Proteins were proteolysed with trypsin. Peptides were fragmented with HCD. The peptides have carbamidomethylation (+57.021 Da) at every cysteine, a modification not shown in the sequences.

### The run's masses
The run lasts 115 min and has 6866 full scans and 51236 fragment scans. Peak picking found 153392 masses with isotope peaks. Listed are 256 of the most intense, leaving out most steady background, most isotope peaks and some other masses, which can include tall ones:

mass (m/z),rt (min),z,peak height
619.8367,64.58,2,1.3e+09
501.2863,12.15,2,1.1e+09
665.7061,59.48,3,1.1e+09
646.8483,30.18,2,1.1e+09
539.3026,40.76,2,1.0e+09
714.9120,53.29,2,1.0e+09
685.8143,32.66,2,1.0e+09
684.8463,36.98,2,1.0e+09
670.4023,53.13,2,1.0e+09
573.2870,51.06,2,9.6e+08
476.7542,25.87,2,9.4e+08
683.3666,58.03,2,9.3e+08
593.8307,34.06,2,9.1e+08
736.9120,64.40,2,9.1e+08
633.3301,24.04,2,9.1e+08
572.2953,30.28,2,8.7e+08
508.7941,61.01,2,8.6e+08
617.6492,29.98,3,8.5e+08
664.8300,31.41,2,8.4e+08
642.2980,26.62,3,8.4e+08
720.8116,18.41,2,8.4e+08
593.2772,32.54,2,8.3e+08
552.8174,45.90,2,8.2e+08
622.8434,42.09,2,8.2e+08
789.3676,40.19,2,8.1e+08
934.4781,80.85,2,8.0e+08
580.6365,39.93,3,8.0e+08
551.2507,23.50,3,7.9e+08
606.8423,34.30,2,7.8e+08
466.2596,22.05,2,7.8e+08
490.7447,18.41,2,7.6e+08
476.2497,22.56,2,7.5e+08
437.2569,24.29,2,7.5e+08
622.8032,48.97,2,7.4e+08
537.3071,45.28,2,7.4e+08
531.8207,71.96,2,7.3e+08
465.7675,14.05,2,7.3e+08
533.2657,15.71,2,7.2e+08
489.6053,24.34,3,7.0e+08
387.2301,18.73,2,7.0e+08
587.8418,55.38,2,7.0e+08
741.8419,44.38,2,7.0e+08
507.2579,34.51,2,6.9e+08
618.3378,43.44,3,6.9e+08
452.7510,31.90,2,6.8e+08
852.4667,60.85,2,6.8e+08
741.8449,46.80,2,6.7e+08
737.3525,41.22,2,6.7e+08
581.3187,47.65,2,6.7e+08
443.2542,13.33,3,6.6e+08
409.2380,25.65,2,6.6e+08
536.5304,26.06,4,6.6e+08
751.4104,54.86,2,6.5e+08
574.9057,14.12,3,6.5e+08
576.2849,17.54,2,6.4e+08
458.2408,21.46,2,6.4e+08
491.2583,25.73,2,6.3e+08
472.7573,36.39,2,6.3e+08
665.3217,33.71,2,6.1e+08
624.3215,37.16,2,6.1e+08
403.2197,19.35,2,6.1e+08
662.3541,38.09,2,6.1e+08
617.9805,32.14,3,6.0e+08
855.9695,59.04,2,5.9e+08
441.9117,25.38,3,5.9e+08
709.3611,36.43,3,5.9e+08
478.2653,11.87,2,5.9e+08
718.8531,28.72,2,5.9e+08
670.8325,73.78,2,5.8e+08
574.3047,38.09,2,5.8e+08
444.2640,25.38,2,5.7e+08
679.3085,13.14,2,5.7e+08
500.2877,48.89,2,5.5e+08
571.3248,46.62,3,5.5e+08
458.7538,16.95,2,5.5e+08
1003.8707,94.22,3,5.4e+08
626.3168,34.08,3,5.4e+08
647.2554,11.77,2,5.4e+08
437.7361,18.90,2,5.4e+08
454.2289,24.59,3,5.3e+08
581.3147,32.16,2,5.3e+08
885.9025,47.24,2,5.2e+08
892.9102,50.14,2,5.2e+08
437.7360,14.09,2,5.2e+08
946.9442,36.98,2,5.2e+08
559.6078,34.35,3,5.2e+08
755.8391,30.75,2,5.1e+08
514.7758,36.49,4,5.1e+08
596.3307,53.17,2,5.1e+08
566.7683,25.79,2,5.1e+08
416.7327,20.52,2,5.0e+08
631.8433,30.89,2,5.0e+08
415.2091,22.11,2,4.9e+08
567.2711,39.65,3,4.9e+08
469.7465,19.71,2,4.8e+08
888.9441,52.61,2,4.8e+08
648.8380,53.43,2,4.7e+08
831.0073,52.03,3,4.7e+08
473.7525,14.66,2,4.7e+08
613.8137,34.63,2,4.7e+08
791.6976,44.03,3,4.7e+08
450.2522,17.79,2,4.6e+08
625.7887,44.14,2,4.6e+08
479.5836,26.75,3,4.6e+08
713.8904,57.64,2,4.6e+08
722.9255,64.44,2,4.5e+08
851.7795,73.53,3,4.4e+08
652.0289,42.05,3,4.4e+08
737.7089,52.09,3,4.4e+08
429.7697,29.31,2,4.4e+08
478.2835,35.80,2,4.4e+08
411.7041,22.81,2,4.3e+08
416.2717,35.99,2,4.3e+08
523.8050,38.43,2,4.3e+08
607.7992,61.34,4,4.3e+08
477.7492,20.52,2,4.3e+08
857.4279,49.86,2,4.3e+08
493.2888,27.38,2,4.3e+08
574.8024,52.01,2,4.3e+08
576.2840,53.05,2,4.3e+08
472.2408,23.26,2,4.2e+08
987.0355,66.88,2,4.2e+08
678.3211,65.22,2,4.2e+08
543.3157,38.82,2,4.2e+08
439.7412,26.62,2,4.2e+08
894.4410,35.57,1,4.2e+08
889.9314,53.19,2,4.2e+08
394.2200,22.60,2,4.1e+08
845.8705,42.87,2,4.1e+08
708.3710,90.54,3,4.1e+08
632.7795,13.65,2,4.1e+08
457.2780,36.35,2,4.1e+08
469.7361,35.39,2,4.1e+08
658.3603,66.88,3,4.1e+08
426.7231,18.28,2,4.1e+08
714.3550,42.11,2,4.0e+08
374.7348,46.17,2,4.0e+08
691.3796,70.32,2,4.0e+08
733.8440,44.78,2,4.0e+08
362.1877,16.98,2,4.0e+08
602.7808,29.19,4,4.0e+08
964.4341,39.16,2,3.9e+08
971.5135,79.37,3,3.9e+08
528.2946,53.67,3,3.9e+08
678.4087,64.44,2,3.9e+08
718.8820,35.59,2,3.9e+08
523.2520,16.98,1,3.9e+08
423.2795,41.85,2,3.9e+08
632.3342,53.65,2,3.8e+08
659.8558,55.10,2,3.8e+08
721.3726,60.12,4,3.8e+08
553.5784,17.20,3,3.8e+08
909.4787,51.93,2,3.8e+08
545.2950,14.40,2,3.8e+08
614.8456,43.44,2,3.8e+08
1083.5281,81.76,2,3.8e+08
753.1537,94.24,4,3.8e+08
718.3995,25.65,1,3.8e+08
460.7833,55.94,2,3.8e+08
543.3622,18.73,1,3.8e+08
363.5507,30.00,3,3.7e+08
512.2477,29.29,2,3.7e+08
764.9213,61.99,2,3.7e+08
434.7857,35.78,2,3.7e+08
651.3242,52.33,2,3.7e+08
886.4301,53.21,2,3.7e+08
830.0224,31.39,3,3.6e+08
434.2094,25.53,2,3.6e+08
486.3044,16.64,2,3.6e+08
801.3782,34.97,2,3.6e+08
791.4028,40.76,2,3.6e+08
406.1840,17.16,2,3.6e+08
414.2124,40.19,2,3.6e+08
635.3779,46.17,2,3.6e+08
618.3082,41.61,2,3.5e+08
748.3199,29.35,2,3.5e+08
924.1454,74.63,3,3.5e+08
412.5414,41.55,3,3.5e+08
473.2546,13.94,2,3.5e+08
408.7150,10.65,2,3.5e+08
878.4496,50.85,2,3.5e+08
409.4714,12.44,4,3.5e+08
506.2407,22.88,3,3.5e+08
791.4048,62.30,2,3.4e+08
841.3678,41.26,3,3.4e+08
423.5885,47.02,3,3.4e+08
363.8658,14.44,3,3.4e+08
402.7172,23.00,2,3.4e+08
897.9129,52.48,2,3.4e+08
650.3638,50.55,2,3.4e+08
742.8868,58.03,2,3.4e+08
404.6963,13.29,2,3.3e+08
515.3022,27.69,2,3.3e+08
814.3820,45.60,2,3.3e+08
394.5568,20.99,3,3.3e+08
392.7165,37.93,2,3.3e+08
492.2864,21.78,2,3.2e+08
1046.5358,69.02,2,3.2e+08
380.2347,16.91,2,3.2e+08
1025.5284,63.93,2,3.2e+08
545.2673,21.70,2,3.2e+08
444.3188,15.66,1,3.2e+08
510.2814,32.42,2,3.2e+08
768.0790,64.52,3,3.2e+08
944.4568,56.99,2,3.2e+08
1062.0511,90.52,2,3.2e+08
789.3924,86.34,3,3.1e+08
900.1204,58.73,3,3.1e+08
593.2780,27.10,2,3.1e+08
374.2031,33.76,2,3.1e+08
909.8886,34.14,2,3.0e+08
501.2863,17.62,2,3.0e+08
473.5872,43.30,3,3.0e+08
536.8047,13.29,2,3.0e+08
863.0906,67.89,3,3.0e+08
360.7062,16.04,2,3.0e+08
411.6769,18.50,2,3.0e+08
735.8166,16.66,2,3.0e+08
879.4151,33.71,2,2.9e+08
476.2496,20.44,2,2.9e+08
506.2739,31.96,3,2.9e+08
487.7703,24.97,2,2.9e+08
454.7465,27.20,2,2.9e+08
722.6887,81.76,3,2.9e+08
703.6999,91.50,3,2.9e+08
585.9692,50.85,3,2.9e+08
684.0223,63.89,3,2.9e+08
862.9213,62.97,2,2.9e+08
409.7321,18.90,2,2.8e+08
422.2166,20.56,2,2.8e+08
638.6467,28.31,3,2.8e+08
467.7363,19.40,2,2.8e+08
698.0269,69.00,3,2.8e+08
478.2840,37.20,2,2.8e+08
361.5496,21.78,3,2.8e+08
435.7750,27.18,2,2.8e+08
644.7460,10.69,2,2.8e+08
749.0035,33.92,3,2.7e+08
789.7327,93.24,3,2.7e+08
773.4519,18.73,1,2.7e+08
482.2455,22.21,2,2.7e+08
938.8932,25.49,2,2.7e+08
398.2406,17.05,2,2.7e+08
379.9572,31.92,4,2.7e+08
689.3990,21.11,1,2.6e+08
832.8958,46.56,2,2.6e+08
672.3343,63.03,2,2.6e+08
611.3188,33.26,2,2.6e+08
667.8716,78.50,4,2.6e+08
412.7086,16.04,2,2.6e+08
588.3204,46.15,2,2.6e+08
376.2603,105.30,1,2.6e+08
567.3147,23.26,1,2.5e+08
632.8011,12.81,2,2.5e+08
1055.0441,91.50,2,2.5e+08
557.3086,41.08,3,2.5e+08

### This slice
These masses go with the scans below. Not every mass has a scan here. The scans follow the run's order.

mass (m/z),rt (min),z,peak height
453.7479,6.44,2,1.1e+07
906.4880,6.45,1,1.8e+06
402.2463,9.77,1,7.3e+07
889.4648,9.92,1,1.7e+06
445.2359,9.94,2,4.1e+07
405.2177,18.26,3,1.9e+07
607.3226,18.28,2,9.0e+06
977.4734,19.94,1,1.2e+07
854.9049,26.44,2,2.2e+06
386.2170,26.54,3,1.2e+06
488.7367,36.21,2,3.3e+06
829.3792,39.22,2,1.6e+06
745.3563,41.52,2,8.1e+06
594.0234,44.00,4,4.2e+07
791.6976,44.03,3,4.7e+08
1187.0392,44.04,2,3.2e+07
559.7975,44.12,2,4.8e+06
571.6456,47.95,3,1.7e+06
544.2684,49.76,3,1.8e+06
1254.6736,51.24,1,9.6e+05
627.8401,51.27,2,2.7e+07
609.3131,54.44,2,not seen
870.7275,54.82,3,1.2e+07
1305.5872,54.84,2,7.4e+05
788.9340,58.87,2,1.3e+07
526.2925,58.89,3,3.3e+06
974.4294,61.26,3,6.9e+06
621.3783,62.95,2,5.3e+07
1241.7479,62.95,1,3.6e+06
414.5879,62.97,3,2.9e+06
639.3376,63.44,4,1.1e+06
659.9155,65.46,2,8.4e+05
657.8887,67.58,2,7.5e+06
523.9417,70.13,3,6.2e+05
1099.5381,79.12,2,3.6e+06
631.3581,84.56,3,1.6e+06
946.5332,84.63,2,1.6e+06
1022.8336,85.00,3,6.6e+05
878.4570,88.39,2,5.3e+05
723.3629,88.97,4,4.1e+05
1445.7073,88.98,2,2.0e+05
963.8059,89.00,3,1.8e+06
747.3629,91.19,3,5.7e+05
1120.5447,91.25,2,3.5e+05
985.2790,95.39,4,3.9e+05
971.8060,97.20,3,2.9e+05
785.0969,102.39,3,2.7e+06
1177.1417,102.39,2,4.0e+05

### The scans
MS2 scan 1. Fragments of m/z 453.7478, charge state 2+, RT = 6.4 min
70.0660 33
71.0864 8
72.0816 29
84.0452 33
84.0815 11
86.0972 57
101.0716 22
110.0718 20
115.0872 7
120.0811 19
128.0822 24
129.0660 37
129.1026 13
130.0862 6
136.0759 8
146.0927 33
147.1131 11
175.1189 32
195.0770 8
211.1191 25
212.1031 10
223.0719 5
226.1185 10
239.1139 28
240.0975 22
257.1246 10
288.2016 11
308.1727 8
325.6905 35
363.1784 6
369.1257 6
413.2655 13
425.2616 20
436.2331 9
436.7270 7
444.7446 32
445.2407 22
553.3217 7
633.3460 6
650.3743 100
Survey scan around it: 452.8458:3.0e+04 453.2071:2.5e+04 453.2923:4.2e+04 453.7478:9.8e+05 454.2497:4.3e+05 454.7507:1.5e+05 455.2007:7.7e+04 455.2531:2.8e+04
Peak labels: 70.0660: P immonium | 84.0452: Q-NH3 immonium | 86.0972: L/I immonium | 101.0716: a1 | 110.0718: H immonium | 175.1189: y1 | 226.1185: QP internal | 239.1139: b2-H2O | 240.0975: b2-NH3 | 257.1246: b2 | 288.2016: y2 | 325.6905: y5^2 | 363.1784: PQH internal | 425.2616: y3 | 444.7446: precursor-H2O^2 | 445.2407: precursor-NH3^2 | 553.3217: y4 | 633.3460: y5-NH3 | 650.3743: y5
Peptide matches: {"QQPQHIR": 0.90}

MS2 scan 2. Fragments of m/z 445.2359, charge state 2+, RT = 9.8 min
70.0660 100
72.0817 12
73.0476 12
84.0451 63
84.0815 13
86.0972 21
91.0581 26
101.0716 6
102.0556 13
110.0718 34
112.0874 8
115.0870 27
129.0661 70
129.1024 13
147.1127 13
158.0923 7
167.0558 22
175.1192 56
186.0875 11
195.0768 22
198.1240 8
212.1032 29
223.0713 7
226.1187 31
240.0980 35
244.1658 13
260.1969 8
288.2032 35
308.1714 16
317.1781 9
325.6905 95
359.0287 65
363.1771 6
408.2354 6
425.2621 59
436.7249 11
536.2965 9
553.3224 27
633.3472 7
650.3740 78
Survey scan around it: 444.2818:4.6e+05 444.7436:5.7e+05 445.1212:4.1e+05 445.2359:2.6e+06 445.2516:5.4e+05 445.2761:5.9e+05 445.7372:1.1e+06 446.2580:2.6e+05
Relative to scan 1, this peptide measures about 17.02 Da lighter. Shared peaks include that scan's y1, y2, y3, y4, y5 and y5^2. Moved by the same mass: that scan's b2 to 240.0980.
Peak labels: 70.0660: P immonium | 84.0451: a1 | 86.0972: L/I immonium | 101.0716: Q immonium | 110.0718: H immonium | 112.0874: R-NH3 immonium | 158.0923: y1-NH3 | 175.1192: y1 | 198.1240: QP-CO internal | 212.1032: a2 | 223.0713: b2-NH3 | 226.1187: QP internal | 240.0980: b2 | 288.2032: y2 | 317.1781: y5-NH3^2 | 325.6905: y5^2 | 363.1771: PQH internal | 408.2354: y3-NH3 | 425.2621: y3 | 436.7249: precursor-NH3^2 | 536.2965: y4-NH3 | 553.3224: y4 | 633.3472: y5-NH3 | 650.3740: y5
Peptide matches: {"(-17.03)-QQPQHIR": 0.99}

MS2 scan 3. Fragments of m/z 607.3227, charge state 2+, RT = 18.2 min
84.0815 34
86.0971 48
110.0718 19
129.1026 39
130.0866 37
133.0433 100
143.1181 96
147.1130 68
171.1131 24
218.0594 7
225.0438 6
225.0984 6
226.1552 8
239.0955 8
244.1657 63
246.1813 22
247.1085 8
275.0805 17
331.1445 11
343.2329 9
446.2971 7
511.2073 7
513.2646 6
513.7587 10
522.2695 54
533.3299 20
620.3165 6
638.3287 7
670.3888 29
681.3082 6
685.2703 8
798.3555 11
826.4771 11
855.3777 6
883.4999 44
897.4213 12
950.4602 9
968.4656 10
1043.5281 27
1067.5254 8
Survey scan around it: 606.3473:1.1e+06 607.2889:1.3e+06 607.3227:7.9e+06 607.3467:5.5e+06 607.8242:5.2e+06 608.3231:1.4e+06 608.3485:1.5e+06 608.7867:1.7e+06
Peak labels: 84.0815: K-NH3 immonium | 86.0971: L/I immonium | 110.0718: H immonium | 129.1026: y1-H2O | 130.0866: y1-NH3 | 133.0433: C(cam) immonium | 143.1181: a2 | 147.1130: y1 | 171.1131: b2 | 218.0594: CG internal | 225.0984: HS internal | 246.1813: y2 | 275.0805: CGG internal | 331.1445: b3 | 446.2971: y4 | 513.2646: y10-H2O^2 | 513.7587: y10-NH3^2 | 522.2695: y10^2 | 533.3299: y5 | 670.3888: y6 | 681.3082: b7 | 826.4771: y8 | 855.3777: b9 | 883.4999: y9 | 950.4602: b10-H2O | 968.4656: b10 | 1043.5281: y10 | 1067.5254: b11
Peptide matches: {"GLCGGVHSSIVK": 0.99}

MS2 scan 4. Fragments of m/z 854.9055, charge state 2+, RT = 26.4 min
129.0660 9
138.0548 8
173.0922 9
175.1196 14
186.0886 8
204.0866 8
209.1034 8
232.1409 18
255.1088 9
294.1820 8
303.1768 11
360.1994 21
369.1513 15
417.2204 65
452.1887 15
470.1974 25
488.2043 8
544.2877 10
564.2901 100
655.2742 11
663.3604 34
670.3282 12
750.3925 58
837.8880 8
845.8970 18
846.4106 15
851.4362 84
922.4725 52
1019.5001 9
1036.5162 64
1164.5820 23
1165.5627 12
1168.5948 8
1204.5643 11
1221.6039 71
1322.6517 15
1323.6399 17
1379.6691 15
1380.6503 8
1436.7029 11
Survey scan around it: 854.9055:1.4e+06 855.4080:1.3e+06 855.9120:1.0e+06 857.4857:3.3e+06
Peak labels: 129.0660: b2 | 173.0922: AT internal | 175.1196: y1 | 186.0886: b3 | 232.1409: y2 | 255.1088: b4-H2O | 303.1768: y3 | 360.1994: y4 | 369.1513: b6-H2O | 417.2204: y5 | 470.1974: b7-H2O | 488.2043: b7 | 564.2901: y6 | 655.2742: b9-H2O | 663.3604: y7 | 750.3925: y8 | 845.8970: precursor-H2O^2 | 851.4362: y9 | 922.4725: y10 | 1019.5001: y11-NH3 | 1036.5162: y11 | 1164.5820: y12 | 1204.5643: y13-NH3 | 1221.6039: y13 | 1322.6517: y14 | 1379.6691: y15 | 1436.7029: y16
Peptide matches: {"AGGSGGTGQNATSVFGGAGR": 0.99}

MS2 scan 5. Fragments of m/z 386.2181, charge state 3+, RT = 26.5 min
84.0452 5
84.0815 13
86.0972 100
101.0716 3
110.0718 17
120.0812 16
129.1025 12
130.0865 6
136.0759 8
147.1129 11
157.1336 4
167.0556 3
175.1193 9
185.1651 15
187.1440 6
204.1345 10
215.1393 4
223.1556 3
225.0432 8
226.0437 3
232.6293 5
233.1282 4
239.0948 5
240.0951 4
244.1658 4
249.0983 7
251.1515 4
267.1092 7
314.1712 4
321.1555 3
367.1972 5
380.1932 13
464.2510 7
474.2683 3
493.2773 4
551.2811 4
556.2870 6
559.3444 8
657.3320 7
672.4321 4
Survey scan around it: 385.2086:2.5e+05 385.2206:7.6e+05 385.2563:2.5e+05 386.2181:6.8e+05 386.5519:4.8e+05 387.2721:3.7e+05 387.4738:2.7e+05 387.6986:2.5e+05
Peak labels: 84.0452: E-H2O immonium | 84.0815: K-NH3 immonium | 86.0972: L/I immonium | 110.0718: H immonium | 129.1025: y1-H2O | 130.0865: y1-NH3 | 136.0759: Y immonium | 147.1129: y1 | 204.1345: y2 | 215.1393: a2 | 223.1556: HI-CO internal | 232.6293: y4^2 | 249.0983: EH-H2O internal | 251.1515: HI internal | 267.1092: EH internal | 367.1972: y3 | 380.1932: b3 | 464.2510: y4 | 493.2773: b4 | 551.2811: y5
Peptide matches: {"IEHILSPYGK": 0.99}

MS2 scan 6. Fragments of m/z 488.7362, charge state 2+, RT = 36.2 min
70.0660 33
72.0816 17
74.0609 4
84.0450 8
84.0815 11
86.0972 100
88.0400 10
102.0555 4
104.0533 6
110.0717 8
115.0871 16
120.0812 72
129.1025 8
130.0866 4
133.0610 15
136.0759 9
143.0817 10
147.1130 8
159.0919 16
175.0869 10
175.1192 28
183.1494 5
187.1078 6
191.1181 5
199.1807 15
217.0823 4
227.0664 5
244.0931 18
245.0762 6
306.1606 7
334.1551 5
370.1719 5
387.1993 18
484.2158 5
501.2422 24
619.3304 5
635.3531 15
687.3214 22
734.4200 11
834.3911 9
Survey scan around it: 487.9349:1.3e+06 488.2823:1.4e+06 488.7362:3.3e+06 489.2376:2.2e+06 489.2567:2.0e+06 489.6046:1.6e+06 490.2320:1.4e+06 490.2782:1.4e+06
Peak labels: 70.0660: P immonium | 88.0400: D immonium | 115.0871: a2 | 120.0812: F immonium | 143.0817: b2 | 159.0919: W immonium | 175.1192: y1 | 306.1606: FW-CO internal | 334.1551: FW internal | 370.1719: y3-NH3 | 387.1993: y3 | 484.2158: y4-NH3 | 501.2422: y4 | 687.3214: b6 | 834.3911: y6
Peptide matches: {"AAFWNPDR": 0.99}

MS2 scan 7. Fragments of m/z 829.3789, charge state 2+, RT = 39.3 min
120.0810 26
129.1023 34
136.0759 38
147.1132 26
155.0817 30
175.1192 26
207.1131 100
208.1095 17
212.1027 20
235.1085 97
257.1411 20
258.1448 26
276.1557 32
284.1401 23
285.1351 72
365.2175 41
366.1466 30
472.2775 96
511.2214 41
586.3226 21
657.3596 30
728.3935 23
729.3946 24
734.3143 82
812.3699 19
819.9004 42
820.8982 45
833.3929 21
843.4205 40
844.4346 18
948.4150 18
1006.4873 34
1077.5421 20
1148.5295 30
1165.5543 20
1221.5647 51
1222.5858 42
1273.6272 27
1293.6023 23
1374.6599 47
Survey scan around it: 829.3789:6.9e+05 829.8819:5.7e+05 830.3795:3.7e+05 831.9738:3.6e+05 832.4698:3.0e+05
Peak labels: 120.0810: F immonium | 129.1023: y1-H2O | 136.0759: Y immonium | 147.1132: y1 | 207.1131: a2 | 212.1027: NP internal | 235.1085: b2 | 258.1448: y2-H2O | 276.1557: y2 | 366.1466: b3 | 472.2775: y4 | 586.3226: y5 | 657.3596: y6 | 728.3935: y7 | 843.4205: y8 | 1006.4873: y9 | 1221.5647: y12
Peptide matches: {"SFMAGSAYDAANPVEK": 0.99}

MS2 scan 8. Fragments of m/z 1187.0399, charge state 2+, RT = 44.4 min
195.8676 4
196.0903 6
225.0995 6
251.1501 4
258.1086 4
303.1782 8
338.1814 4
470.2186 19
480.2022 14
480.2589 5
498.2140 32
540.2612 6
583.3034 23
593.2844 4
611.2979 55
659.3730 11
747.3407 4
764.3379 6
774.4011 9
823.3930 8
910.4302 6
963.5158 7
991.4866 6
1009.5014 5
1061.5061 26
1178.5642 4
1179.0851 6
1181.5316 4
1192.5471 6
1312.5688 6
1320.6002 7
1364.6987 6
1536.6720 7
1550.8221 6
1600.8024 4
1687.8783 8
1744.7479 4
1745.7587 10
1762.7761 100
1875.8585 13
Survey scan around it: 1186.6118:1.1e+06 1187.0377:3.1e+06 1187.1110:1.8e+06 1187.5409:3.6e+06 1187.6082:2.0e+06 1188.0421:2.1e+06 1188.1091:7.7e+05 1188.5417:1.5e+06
Peak labels: 225.0995: SH internal | 251.1501: HL internal | 258.1086: EQ internal | 303.1782: y2 | 338.1814: SHL internal | 470.2186: a5 | 480.2022: b5-H2O | 498.2140: b5 | 583.3034: a6 | 593.2844: b6-H2O | 611.2979: b6 | 764.3379: y6 | 1061.5061: y9 | 1181.5316: b11 | 1192.5471: y10 | 1312.5688: b12 | 1320.6002: y11 | 1536.6720: y13 | 1745.7587: y15-NH3 | 1762.7761: y15 | 1875.8585: y16
Peptide matches: {"MAASHLPESEQMPSLNSMEQR": 0.90}

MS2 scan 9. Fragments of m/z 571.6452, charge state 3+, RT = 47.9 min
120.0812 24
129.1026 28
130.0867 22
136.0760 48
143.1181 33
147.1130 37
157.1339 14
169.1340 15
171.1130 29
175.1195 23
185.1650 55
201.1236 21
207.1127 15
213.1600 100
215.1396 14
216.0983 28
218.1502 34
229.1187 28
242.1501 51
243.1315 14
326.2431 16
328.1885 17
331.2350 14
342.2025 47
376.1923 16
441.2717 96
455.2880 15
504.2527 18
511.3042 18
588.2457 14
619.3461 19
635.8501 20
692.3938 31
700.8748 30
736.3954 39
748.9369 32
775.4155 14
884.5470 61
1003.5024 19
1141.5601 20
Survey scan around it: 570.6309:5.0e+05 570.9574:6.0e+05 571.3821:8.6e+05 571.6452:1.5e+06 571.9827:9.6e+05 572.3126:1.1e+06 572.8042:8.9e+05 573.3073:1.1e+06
Peak labels: 129.1026: y1-H2O | 130.0867: y1-NH3 | 136.0760: Y immonium | 147.1130: y1 | 201.1236: y2-NH3 | 218.1502: y2 | 242.1501: b3 | 331.2350: y3 | 511.3042: y9^2 | 619.3461: y11^2 | 700.8748: y12^2 | 736.3954: y13^2 | 884.5470: y8
Peptide matches: {"AGLAYTDHPITLEIAK": 0.99}

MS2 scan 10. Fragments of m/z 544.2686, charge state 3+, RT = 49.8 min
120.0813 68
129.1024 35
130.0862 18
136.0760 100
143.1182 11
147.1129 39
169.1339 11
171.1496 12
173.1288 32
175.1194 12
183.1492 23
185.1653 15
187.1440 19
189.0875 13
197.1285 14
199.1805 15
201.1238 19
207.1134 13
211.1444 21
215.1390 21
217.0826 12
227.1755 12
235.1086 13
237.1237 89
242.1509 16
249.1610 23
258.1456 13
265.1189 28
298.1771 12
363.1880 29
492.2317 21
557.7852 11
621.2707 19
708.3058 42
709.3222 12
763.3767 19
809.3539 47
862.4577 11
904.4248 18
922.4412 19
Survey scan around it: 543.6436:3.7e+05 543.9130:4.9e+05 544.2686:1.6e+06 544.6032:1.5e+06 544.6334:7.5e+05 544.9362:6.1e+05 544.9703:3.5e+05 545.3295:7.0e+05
Peak labels: 120.0813: F immonium | 129.1024: y1-H2O | 130.0862: y1-NH3 | 136.0760: Y immonium | 147.1129: y1 | 183.1492: PL-CO internal | 187.1440: LT-CO internal | 189.0875: TS internal | 197.1285: LT-H2O internal | 199.1805: LL-CO internal | 207.1134: FS-CO internal | 211.1444: PL internal | 215.1390: LT internal | 217.0826: SE internal | 227.1755: LL internal | 235.1086: FS internal | 237.1237: a2 | 258.1456: y2-H2O | 265.1189: b2 | 298.1771: SPL internal | 363.1880: y3 | 492.2317: y4 | 557.7852: y10-H2O^2 | 621.2707: y5 | 708.3058: y6 | 809.3539: y7 | 904.4248: y8-H2O | 922.4412: y8
Peptide matches: {"TYFSPLLTSEESEK": 0.99}

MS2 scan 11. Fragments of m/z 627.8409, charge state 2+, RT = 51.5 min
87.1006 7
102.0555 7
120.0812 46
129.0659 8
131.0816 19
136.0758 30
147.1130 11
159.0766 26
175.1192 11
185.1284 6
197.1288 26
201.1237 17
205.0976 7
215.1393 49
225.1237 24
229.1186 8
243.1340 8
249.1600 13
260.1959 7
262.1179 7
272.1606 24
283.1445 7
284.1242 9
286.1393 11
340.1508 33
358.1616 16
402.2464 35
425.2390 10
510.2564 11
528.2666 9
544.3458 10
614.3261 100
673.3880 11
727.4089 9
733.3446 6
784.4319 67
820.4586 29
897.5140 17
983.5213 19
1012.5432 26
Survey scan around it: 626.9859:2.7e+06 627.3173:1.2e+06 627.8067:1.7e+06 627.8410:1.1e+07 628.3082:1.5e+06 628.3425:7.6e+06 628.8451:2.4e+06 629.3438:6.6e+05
Peak labels: 102.0555: a1 | 175.1192: y1 | 201.1237: ID-CO internal | 215.1393: a2 | 225.1237: b2-H2O | 229.1186: ID internal | 243.1340: b2 | 284.1242: PDA internal | 286.1393: DIG internal | 340.1508: b3-H2O | 358.1616: b3 | 402.2464: y4 | 510.2564: b5-H2O | 528.2666: b5 | 614.3261: y6 | 727.4089: y7 | 784.4319: y8 | 897.5140: y9 | 1012.5432: y10
Peptide matches: {"EIDIGIPDAVGR": 0.99}

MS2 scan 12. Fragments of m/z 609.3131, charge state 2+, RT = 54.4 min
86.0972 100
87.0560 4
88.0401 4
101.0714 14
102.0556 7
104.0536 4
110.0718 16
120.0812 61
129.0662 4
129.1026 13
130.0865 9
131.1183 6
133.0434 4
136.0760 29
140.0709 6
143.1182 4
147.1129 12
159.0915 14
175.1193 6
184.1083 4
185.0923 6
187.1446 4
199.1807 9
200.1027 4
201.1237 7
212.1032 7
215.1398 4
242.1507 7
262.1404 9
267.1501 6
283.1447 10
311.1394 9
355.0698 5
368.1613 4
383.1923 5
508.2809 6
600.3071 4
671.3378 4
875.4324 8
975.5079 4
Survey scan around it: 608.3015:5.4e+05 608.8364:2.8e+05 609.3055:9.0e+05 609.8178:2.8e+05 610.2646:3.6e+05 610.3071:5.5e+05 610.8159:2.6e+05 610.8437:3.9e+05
Peak labels: 86.0972: L/I immonium | 88.0401: D immonium | 101.0714: a1 | 120.0812: F immonium | 129.1026: y1-H2O | 130.0865: y1-NH3 | 136.0760: Y immonium | 147.1129: y1 | 187.1446: TI-CO internal | 212.1032: b2-H2O | 215.1398: TI internal | 262.1404: y2 | 283.1447: FY-CO internal | 311.1394: FY internal | 368.1613: GFY internal | 383.1923: b4-NH3 | 508.2809: y4 | 600.3071: precursor-H2O^2 | 671.3378: y5 | 875.4324: y7
Peptide matches: {"QTIGFYFVDK": 0.99}

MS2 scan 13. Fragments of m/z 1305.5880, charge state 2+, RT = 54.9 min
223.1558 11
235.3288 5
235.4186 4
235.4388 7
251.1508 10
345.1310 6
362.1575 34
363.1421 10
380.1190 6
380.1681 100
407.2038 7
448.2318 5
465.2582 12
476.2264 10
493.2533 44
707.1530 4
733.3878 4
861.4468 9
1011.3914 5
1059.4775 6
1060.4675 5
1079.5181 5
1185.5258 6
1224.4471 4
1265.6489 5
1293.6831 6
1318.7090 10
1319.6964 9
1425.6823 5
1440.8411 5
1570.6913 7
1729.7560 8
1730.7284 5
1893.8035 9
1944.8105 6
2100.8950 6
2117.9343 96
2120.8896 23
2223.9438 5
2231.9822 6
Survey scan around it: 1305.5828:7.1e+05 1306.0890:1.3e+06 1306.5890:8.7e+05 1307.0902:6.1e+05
Peak labels: 223.1558: HI-CO internal | 251.1508: HI internal | 362.1575: b3-H2O | 363.1421: b3-NH3 | 380.1681: b3 | 465.2582: a4 | 476.2264: b4-NH3 | 493.2533: b4 | 733.3878: y7 | 861.4468: y9 | 1059.4775: y19^2 | 1060.4675: b19-NH3^2 | 1185.5258: b10 | 1265.6489: y12 | 1425.6823: y13 | 1729.7560: y16 | 2100.8950: y19-NH3 | 2117.9343: y19 | 2231.9822: b20-H2O
Peptide matches: {"NQHIPQYCGSCWAFGATSALADR": 0.90}

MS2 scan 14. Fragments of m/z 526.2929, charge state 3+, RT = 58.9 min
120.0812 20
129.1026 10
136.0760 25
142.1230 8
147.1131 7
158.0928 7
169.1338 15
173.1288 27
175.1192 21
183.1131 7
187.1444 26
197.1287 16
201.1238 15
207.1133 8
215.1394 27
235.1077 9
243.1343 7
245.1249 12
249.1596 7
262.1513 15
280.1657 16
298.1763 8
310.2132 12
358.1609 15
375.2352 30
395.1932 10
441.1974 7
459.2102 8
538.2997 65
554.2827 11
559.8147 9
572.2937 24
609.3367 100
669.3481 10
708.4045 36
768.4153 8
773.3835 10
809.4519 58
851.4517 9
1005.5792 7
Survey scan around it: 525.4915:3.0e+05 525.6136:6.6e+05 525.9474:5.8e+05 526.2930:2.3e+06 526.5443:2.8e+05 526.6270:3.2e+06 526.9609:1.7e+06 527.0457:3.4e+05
Peak labels: 136.0760: Y immonium | 158.0928: y1-NH3 | 173.1288: VT-CO internal | 175.1192: y1 | 183.1131: VT-H2O internal | 187.1444: a2 | 197.1287: b2-H2O | 201.1238: VT internal | 207.1133: AY-CO internal | 215.1394: b2 | 235.1077: AY internal | 243.1343: LE internal | 245.1249: y2-NH3 | 262.1513: y2 | 280.1657: PVT-H2O internal | 298.1763: PVT internal | 310.2132: b3-H2O | 358.1609: LED internal | 375.2352: y3 | 441.1974: EDPV internal | 459.2102: TLED internal | 538.2997: y4 | 554.2827: b5-H2O | 572.2937: b5 | 609.3367: y5 | 669.3481: b6 | 708.4045: y6 | 768.4153: b7 | 809.4519: y7 | 851.4517: b8-H2O | 1005.5792: y9
Peptide matches: {"LTLEDPVTVAYISR": 0.99}

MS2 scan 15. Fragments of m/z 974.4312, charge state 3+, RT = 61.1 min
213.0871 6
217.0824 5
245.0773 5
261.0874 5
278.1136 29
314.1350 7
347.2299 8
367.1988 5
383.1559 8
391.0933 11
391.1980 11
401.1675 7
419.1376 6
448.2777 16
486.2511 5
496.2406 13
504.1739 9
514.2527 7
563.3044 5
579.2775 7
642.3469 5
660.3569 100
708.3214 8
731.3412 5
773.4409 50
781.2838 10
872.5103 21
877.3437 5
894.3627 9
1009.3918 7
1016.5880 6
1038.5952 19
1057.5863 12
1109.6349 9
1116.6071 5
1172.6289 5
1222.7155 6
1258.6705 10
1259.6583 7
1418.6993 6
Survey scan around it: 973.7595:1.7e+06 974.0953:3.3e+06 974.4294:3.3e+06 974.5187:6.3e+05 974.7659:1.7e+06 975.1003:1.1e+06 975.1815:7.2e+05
Peak labels: 213.0871: PD internal | 217.0824: ES internal | 245.0773: DE internal | 261.0874: b2-NH3 | 278.1136: b2 | 314.1350: PDT internal | 347.2299: y3 | 391.0933: CDD internal | 391.1980: b3 | 401.1675: PDTS internal | 419.1376: CSNG internal | 448.2777: y4 | 504.1739: ICDD internal | 514.2527: PDTSI internal | 563.3044: y5 | 642.3469: y6-H2O | 660.3569: y6 | 773.4409: y7 | 781.2838: b6 | 872.5103: y8 | 877.3437: b7-NH3 | 894.3627: b7 | 1009.3918: b8 | 1057.5863: y10 | 1258.6705: y12 | 1418.6993: y13
Peptide matches: {"YNICDDIDESEFCSNGQVLPDTSIK picked at isotope +2": 0.95}

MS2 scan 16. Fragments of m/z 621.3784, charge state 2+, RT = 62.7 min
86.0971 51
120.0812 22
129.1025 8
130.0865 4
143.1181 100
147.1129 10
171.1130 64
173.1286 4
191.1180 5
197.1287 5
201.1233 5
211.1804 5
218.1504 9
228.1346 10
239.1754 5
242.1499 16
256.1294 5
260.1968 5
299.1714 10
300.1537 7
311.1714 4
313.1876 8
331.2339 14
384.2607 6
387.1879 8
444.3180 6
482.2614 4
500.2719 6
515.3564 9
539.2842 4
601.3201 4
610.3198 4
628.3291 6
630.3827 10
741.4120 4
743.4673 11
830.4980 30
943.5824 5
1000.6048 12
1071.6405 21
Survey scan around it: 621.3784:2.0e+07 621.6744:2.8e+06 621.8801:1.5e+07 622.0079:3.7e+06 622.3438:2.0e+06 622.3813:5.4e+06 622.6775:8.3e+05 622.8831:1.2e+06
Peak labels: 86.0971: L/I immonium | 129.1025: y1-H2O | 130.0865: y1-NH3 | 143.1181: a2 | 147.1129: y1 | 171.1130: b2 | 201.1233: y2-NH3 | 218.1504: y2 | 228.1346: VAG internal | 242.1499: b3 | 299.1714: b4 | 300.1537: LDA internal | 331.2339: y3 | 387.1879: SLDA internal | 444.3180: y4 | 515.3564: y5 | 630.3827: y6 | 743.4673: y7 | 830.4980: y8 | 943.5824: y9 | 1000.6048: y10 | 1071.6405: y11
Peptide matches: {"AVAGLSLDAILAK": 0.99}

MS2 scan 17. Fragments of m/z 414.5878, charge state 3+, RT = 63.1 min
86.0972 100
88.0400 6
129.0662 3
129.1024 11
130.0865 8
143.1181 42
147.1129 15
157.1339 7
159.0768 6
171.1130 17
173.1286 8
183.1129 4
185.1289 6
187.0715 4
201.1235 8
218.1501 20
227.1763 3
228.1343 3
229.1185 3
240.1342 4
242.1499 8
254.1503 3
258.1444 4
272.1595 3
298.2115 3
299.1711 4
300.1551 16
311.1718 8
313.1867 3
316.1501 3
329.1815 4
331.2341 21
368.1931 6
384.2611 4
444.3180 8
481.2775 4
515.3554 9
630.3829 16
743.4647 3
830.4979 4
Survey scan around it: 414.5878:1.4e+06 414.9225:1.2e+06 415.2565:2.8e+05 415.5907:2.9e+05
Same neutral mass as scan 16, in a different charge state and at about the same time. Shared peaks include that scan's y1, y2, y3, y4, y5, y6, y7 and y8.
Peak labels: 86.0972: L/I immonium | 88.0400: D immonium | 129.0662: AG internal | 129.1024: y1-H2O | 130.0865: y1-NH3 | 143.1181: a2 | 147.1129: y1 | 157.1339: AI-CO internal | 159.0768: DA-CO internal | 171.1130: b2 | 185.1289: AI internal | 187.0715: DA internal | 201.1235: y2-NH3 | 218.1501: y2 | 227.1763: IL internal | 228.1343: VAG internal | 229.1185: LD internal | 240.1342: GLS-H2O internal | 242.1499: b3 | 258.1444: GLS internal | 298.2115: AIL internal | 299.1711: b4 | 300.1551: LDA internal | 316.1501: SLD internal | 329.1815: AGLS internal | 331.2341: y3 | 444.3180: y4 | 481.2775: b6-H2O | 515.3554: y5 | 630.3829: y6 | 743.4647: y7 | 830.4979: y8
Peptide matches: {"AVAGLSLDAILAK": 0.99}

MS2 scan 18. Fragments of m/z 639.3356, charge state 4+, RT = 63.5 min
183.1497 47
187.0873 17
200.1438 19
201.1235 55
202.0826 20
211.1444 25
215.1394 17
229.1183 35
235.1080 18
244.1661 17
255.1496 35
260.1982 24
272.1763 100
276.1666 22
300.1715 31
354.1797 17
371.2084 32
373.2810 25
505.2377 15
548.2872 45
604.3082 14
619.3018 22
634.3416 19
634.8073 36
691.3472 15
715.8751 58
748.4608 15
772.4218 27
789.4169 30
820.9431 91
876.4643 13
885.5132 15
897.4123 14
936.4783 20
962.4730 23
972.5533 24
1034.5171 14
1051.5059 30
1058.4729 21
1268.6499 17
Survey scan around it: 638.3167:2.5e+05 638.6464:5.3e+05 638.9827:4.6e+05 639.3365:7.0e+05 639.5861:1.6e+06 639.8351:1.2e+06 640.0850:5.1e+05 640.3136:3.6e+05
Peak labels: 183.1497: PL-CO internal | 201.1235: ID-CO internal | 202.0826: NS internal | 211.1444: PL internal | 229.1183: ID internal | 235.1080: YA internal | 260.1982: y2 | 272.1763: a2 | 300.1715: b2 | 371.2084: b3 | 373.2810: y3 | 634.3416: y11^2 | 715.8751: y12^2 | 748.4608: y6 | 772.4218: y13^2 | 820.9431: y14^2 | 876.4643: y15-H2O^2 | 885.5132: y7 | 897.4123: b8-NH3 | 972.5533: y8 | 1034.5171: y18-NH3^2
Peptide matches: {"WIAVNSNEPLYASHSHFIDLLK": 0.99}

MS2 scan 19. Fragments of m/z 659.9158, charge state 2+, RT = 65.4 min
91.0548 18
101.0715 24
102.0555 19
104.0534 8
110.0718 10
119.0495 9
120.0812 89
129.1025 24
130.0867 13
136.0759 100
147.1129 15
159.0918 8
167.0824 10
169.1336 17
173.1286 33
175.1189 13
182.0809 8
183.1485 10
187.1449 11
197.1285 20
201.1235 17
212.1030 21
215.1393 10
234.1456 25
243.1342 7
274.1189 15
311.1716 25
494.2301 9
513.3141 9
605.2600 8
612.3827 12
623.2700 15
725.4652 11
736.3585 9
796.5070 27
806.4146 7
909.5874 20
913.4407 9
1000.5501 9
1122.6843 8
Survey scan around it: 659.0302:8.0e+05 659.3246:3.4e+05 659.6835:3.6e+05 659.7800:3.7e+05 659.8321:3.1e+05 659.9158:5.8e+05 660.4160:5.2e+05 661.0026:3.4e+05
Peak labels: 169.1336: a2 | 175.1189: y1 | 197.1285: b2 | 311.1716: b3 | 513.3141: y5 | 612.3827: y6 | 725.4652: y7 | 796.5070: y8 | 909.5874: y9
Peptide matches: {"VPNVIALVGLPAR": 0.99}

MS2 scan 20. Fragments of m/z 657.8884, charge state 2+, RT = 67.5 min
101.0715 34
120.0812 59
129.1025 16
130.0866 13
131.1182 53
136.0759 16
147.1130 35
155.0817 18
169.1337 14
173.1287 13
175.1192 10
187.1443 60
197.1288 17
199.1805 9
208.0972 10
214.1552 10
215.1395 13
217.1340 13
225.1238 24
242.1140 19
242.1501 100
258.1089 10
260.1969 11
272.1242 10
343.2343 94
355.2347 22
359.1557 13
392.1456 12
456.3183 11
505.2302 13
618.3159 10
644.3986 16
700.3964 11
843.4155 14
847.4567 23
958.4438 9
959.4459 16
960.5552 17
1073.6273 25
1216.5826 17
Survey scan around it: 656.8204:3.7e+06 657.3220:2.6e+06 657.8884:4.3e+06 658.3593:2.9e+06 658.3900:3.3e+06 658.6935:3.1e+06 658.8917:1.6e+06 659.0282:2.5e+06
Peak labels: 101.0715: Q immonium | 120.0812: F immonium | 129.1025: y1-H2O | 130.0866: y1-NH3 | 147.1130: y1 | 169.1337: PV-CO internal | 197.1288: PV internal | 214.1552: a2 | 225.1238: b2-NH3 | 242.1501: b2 | 343.2343: y3 | 355.2347: b3 | 392.1456: FDE internal | 456.3183: y4 | 505.2302: LFDE internal | 847.4567: y7 | 1073.6273: y9
Peptide matches: {"LQLLFDEIPVK": 0.99}

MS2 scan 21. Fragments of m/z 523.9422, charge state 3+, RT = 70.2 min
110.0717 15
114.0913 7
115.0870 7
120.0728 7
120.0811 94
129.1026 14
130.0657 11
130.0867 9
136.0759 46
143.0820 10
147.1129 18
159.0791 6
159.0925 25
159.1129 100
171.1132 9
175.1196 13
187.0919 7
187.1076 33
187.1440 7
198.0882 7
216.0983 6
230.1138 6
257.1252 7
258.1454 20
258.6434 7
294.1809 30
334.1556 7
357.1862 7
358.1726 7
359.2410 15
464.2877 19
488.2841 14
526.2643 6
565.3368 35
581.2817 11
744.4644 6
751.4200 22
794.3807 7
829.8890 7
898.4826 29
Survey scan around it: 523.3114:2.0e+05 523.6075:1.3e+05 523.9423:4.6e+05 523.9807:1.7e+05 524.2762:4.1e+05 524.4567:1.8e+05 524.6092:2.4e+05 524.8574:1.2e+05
Peak labels: 115.0870: AA-CO internal | 120.0811: F immonium | 129.1026: y1-H2O | 130.0867: y1-NH3 | 143.0820: AA internal | 147.1129: y1 | 159.0925: W immonium | 159.1129: a2 | 171.1132: VA internal | 187.1076: b2 | 198.0882: NT-H2O internal | 216.0983: NT internal | 230.1138: TQ internal | 257.1252: AAN internal | 258.1454: b3 | 294.1809: y2 | 334.1556: FW internal | 358.1726: AANT internal | 464.2877: y4 | 526.2643: b6-H2O | 565.3368: y5 | 751.4200: y6 | 898.4826: y7
Peptide matches: {"SVAANTQFWTGLFK": 0.99}

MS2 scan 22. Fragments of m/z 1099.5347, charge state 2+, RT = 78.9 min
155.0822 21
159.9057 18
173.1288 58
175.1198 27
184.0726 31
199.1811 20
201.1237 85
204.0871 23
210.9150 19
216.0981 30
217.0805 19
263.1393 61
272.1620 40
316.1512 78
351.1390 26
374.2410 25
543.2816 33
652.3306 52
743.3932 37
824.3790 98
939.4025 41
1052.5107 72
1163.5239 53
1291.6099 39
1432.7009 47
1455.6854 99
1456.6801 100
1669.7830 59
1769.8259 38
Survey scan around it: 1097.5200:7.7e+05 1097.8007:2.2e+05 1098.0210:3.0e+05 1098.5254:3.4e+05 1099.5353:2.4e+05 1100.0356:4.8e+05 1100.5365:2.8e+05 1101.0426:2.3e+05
Peak labels: 173.1288: a2 | 201.1237: b2 | 216.0981: TN internal | 316.1512: b3 | 374.2410: y3 | 652.3306: y5 | 743.3932: b7 | 824.3790: y7 | 939.4025: y8 | 1163.5239: y10-NH3 | 1455.6854: y12 | 1456.6801: y12 M+1 | 1769.8259: y15
Peptide matches: {"TVDLTNVFQQIDGDYDNLK": 0.90}

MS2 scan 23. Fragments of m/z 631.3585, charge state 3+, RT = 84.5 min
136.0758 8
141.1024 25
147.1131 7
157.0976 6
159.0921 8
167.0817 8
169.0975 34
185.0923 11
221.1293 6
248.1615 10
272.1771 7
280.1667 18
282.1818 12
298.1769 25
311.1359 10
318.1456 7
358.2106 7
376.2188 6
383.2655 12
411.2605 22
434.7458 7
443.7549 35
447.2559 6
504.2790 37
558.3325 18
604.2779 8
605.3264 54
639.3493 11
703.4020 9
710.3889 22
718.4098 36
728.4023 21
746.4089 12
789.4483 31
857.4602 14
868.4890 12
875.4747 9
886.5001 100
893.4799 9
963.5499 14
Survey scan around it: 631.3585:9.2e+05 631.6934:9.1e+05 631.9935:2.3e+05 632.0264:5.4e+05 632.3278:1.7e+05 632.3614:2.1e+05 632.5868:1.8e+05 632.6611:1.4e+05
Peak labels: 141.1024: PA-CO internal | 147.1131: y1 | 157.0976: a2 | 167.0817: b2-H2O | 169.0975: PA internal | 185.0923: b2 | 248.1615: y2 | 280.1667: b3-H2O | 282.1818: LPA internal | 298.1769: b3 | 358.2106: y3-H2O | 376.2188: y3 | 383.2655: a4 | 411.2605: b4 | 434.7458: y9-H2O^2 | 443.7549: y9^2 | 447.2559: y4 | 504.2790: y5 | 558.3325: b5 | 605.3264: y6 | 718.4098: y7 | 728.4023: b7-H2O | 746.4089: b7 | 789.4483: y8 | 868.4890: y9-H2O | 875.4747: b8-H2O | 886.5001: y9 | 893.4799: b8
Peptide matches: {"PSLIFSTFLPALTGAQTK": 0.99}

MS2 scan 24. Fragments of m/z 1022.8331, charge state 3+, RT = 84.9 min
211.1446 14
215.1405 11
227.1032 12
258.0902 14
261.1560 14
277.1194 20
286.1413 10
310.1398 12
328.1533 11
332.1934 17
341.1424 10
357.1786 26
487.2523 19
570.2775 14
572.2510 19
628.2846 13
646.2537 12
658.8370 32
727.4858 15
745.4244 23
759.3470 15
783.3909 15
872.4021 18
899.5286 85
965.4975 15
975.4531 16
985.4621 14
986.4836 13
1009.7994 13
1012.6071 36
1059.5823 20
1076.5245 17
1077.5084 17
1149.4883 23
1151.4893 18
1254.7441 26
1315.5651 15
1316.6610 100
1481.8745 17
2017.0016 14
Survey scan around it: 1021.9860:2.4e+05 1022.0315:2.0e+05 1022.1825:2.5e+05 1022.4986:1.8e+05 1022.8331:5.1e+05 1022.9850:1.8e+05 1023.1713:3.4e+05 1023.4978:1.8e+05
Peak labels: 261.1560: y2 | 332.1934: y3 | 357.1786: b3 | 572.2510: PCTNV internal | 658.8370: y12^2 | 745.4244: y7 | 759.3470: b6-H2O | 1059.5823: y10 | 1149.4883: b9 | 1316.6610: y12
Peptide matches: {"NIEFSWENEPIFEIPCTNVSNVIANK picked at isotope +2": 0.90}

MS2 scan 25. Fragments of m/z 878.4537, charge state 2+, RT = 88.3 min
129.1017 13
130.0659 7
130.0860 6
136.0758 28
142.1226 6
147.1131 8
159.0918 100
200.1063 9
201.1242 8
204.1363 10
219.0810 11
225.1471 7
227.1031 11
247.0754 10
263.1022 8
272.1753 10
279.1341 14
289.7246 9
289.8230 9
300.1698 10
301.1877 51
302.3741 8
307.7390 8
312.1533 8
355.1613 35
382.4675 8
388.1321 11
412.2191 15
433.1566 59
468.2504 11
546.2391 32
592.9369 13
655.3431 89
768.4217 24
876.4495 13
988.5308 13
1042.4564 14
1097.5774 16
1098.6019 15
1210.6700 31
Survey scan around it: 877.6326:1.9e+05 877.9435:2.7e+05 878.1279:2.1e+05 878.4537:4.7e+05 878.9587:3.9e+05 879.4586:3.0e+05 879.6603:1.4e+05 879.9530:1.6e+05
Peak labels: 129.1017: y1-H2O | 130.0860: y1-NH3 | 147.1131: y1 | 159.0918: W immonium | 204.1363: y2 | 219.0810: a2 | 227.1031: PE internal | 247.0754: b2 | 272.1753: WL-CO internal | 300.1698: WL internal | 301.1877: y3 | 355.1613: PEQ internal | 412.2191: y4-NH3 | 433.1566: b3 | 546.2391: b4 | 655.3431: y6 | 768.4217: y7 | 1097.5774: y10 | 1210.6700: y11
Peptide matches: {"DMWLLDTILPEQPGK": 0.99}

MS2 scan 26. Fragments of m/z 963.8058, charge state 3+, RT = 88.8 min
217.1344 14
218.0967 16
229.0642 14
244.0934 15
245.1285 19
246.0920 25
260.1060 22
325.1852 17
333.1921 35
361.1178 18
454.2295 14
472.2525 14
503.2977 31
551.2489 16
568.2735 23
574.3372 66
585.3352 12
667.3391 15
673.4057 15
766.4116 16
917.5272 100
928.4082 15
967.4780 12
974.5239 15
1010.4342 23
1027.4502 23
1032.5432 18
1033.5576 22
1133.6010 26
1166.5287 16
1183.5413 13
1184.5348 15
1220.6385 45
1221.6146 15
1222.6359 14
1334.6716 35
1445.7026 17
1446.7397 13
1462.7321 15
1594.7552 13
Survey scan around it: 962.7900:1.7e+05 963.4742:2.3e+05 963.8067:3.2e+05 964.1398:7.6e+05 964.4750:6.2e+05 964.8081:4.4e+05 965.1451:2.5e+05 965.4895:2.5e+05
Peak labels: 217.1344: PF-CO internal | 218.0967: a2 | 229.0642: b2-NH3 | 244.0934: NE internal | 245.1285: PF internal | 246.0920: b2 | 260.1060: MQ internal | 325.1852: PLN internal | 333.1921: y2 | 361.1178: b3 | 454.2295: PLNE internal | 472.2525: PFVAG internal | 503.2977: y4 | 568.2735: PLNEN internal | 574.3372: y5 | 585.3352: PFVAGI internal | 667.3391: PLNENV internal | 673.4057: y6 | 917.5272: y8 | 1010.4342: b9-NH3 | 1027.4502: b9 | 1032.5432: y9 | 1133.6010: y10 | 1183.5413: b11 | 1184.5348: b11 M+1 | 1220.6385: y11 | 1334.6716: y12 | 1445.7026: y13-NH3 | 1462.7321: y13
Peptide matches: {"NMDPLNENVVGLMQNSTDPFVAGIWK": 0.99}

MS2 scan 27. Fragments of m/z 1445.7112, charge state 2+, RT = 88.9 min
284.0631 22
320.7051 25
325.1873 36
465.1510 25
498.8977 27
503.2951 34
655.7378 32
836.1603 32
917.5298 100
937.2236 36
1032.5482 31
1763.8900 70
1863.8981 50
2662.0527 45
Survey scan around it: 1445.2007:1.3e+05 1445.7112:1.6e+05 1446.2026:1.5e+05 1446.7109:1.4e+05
Peak labels: 325.1873: PLN internal | 503.2951: y4 | 917.5298: y8 | 1032.5482: y9 | 1763.8900: y16
Peptide matches: {"NMDPLNENVVGLMQNSTDPFVAGIWK picked at isotope +1": 0.55}

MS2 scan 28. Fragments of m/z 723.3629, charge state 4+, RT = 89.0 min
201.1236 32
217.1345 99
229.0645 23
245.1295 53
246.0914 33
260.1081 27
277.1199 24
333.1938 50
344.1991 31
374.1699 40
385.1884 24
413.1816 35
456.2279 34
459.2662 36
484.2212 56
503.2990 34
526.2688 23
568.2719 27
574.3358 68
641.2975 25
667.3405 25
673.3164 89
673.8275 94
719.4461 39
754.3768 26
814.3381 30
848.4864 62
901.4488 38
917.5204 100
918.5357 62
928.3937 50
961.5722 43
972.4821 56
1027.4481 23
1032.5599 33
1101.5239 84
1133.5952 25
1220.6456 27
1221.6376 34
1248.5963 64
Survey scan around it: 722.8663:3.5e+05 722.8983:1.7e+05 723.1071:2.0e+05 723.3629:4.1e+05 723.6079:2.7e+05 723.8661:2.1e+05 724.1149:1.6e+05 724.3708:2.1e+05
Peak labels: 229.0645: b2-NH3 | 246.0914: b2 | 333.1938: y2 | 344.1991: PFV internal | 459.2662: y8^2 | 503.2990: y4 | 568.2719: PLNEN internal | 574.3358: y5 | 667.3405: PLNENV internal | 814.3381: b7 | 917.5204: y8 | 928.3937: b8 | 1027.4481: b9 | 1032.5599: y9 | 1133.5952: y10 | 1220.6456: y11
Peptide matches: {"NMDPLNENVVGLMQNSTDPFVAGIWK picked at isotope +1": 0.85}

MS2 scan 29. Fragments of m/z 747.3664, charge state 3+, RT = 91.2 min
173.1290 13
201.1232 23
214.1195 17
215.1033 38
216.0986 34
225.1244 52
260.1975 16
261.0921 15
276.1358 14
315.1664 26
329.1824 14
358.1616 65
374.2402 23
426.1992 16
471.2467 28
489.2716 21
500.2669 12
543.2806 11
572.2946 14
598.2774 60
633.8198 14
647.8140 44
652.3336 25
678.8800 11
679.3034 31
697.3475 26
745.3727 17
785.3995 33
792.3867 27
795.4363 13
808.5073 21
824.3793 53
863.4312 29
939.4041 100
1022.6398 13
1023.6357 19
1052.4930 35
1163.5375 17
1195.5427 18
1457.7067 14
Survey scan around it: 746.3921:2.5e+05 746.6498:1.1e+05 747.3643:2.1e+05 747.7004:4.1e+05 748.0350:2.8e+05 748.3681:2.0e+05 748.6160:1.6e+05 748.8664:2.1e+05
Against scan 22, this peptide measures about 42.02 Da heavier. Recurring here: that scan's y3, y5, y7 and y8. Shifted by that mass: scan 22's b7 to 785.3995.
Peak labels: 214.1195: NV internal | 215.1033: VD internal | 216.0986: TN internal | 225.1244: b2-H2O | 260.1975: y2 | 276.1358: FQ internal | 315.1664: TNV internal | 329.1824: LTN internal | 358.1616: b3 | 374.2402: y3 | 471.2467: b4 | 489.2716: y4 | 572.2946: b5 | 652.3336: y5 | 785.3995: b7 | 824.3793: y7 | 939.4041: y8 | 1052.4930: y9
Peptide matches: {"(+42.01)-TVDLTNVFQQIDGDYDNLK": 0.99}

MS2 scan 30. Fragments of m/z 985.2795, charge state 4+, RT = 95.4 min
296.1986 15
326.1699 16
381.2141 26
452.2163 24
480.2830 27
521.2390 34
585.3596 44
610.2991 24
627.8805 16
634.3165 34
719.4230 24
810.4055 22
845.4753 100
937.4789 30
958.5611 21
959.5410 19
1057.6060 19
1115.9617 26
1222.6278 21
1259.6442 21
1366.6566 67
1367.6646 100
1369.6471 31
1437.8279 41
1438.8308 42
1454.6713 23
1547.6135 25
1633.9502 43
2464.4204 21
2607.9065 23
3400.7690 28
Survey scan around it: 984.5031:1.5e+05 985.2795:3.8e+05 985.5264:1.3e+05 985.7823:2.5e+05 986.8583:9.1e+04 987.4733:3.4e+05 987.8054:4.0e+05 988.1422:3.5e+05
Peak labels: 296.1986: VPV internal | 326.1699: PID internal | 381.2141: PVPS internal | 452.2163: PPEQ internal | 480.2830: PSPVV internal | 585.3596: y5 | 610.2991: b10^2 | 719.4230: y13^2 | 845.4753: y7 | 958.5611: y8 | 1366.6566: b11 | 1367.6646: b11 M+1 | 1437.8279: y13 | 1438.8308: y13 M+1 | 1633.9502: y15
Peptide matches: {"MPYYTAIHELFPPEQSLWVPVPSPVVLPYPIDLK picked at isotope +2": 0.60}

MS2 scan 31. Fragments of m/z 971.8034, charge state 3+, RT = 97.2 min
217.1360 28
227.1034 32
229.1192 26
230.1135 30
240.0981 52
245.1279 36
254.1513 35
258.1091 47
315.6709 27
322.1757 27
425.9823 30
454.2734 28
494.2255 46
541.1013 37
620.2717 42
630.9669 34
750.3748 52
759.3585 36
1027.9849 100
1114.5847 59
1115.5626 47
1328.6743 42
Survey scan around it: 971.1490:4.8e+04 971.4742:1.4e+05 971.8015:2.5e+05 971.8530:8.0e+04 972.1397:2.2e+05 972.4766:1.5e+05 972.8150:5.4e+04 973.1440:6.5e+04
Peak labels: 227.1034: EP internal | 229.1192: EV internal | 230.1135: a2 | 240.0981: b2-H2O | 245.1279: FP internal | 254.1513: PVG internal | 258.1091: b2 | 494.2255: b5-NH3 | 750.3748: y6 | 759.3585: y13-NH3^2 | 1027.9849: y17^2 | 1114.5847: y9
Peptide matches: {"QEPVGISFPEFFDAAYHQVFEVAER picked at isotope +1": 0.60}

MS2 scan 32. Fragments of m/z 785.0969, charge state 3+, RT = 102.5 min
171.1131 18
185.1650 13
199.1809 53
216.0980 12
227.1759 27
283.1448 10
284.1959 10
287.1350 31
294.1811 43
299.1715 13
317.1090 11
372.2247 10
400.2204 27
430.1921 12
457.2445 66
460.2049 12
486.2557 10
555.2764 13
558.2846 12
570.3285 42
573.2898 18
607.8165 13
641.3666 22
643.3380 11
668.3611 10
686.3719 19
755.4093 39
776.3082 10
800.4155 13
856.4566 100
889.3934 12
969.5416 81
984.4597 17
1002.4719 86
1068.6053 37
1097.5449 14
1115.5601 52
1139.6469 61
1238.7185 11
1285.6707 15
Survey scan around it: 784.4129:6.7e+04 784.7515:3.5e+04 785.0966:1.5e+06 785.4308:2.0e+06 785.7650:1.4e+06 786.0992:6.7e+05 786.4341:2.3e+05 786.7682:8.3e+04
Peak labels: 171.1131: IG internal | 199.1809: a2 | 216.0980: TN internal | 227.1759: b2 | 284.1959: b3 | 287.1350: TNA internal | 294.1811: y2 | 299.1715: NAL internal | 317.1090: NSD internal | 400.2204: LTNA internal | 430.1921: DSIN internal | 457.2445: y3 | 486.2557: b5 | 555.2764: b6-H2O | 570.3285: y4 | 573.2898: b6 | 641.3666: y5 | 668.3611: b7-H2O | 686.3719: b7 | 755.4093: y6 | 800.4155: b8 | 856.4566: y7 | 969.5416: y8 | 984.4597: b10-H2O | 1002.4719: b10 | 1068.6053: y9 | 1097.5449: b11-H2O | 1115.5601: b11 | 1139.6469: y10 | 1238.7185: y11 | 1285.6707: b13
Peptide matches: {"IIGSDSINSDLVAVLTNALYFK": 0.99}

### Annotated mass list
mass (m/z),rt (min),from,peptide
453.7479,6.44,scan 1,QQPQHIR
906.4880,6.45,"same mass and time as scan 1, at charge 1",QQPQHIR
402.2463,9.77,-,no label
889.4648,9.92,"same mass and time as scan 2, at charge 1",(-17.03)-QQPQHIR
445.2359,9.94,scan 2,(-17.03)-QQPQHIR
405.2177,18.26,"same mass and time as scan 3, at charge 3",GLCGGVHSSIVK
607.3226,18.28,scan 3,GLCGGVHSSIVK
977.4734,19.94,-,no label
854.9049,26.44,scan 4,AGGSGGTGQNATSVFGGAGR
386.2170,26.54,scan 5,IEHILSPYGK
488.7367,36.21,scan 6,AAFWNPDR
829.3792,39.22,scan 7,SFMAGSAYDAANPVEK
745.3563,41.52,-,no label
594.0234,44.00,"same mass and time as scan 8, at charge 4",MAASHLPESEQMPSLNSMEQR
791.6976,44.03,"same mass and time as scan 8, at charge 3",MAASHLPESEQMPSLNSMEQR
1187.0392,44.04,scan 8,MAASHLPESEQMPSLNSMEQR
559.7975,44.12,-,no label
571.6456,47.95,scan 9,AGLAYTDHPITLEIAK
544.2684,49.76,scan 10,TYFSPLLTSEESEK
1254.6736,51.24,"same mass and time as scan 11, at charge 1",EIDIGIPDAVGR
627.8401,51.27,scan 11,EIDIGIPDAVGR
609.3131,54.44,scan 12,QTIGFYFVDK
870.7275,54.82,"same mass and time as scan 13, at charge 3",NQHIPQYCGSCWAFGATSALADR
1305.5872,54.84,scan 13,NQHIPQYCGSCWAFGATSALADR
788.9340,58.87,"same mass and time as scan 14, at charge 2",LTLEDPVTVAYISR
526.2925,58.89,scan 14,LTLEDPVTVAYISR
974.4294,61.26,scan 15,YNICDDIDESEFCSNGQVLPDTSIK picked at isotope +2
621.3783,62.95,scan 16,AVAGLSLDAILAK
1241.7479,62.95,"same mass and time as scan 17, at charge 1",AVAGLSLDAILAK
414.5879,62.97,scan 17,AVAGLSLDAILAK
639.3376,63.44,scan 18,WIAVNSNEPLYASHSHFIDLLK
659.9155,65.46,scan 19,VPNVIALVGLPAR
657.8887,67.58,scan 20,LQLLFDEIPVK
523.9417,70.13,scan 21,SVAANTQFWTGLFK
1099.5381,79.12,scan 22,TVDLTNVFQQIDGDYDNLK
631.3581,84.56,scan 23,PSLIFSTFLPALTGAQTK
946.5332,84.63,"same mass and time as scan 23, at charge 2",PSLIFSTFLPALTGAQTK
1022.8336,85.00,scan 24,NIEFSWENEPIFEIPCTNVSNVIANK picked at isotope +2
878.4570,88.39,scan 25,DMWLLDTILPEQPGK
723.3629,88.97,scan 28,NMDPLNENVVGLMQNSTDPFVAGIWK picked at isotope +1
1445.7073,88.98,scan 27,NMDPLNENVVGLMQNSTDPFVAGIWK picked at isotope +1 (uncertain)
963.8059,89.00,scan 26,NMDPLNENVVGLMQNSTDPFVAGIWK
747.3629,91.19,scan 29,(+42.01)-TVDLTNVFQQIDGDYDNLK
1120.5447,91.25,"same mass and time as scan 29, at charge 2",(+42.01)-TVDLTNVFQQIDGDYDNLK
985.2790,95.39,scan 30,MPYYTAIHELFPPEQSLWVPVPSPVVLPYPIDLK picked at isotope +2 (uncertain)
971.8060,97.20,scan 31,QEPVGISFPEFFDAAYHQVFEVAER picked at isotope +1 (uncertain)
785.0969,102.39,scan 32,IIGSDSINSDLVAVLTNALYFK
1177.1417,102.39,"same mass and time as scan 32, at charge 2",IIGSDSINSDLVAVLTNALYFK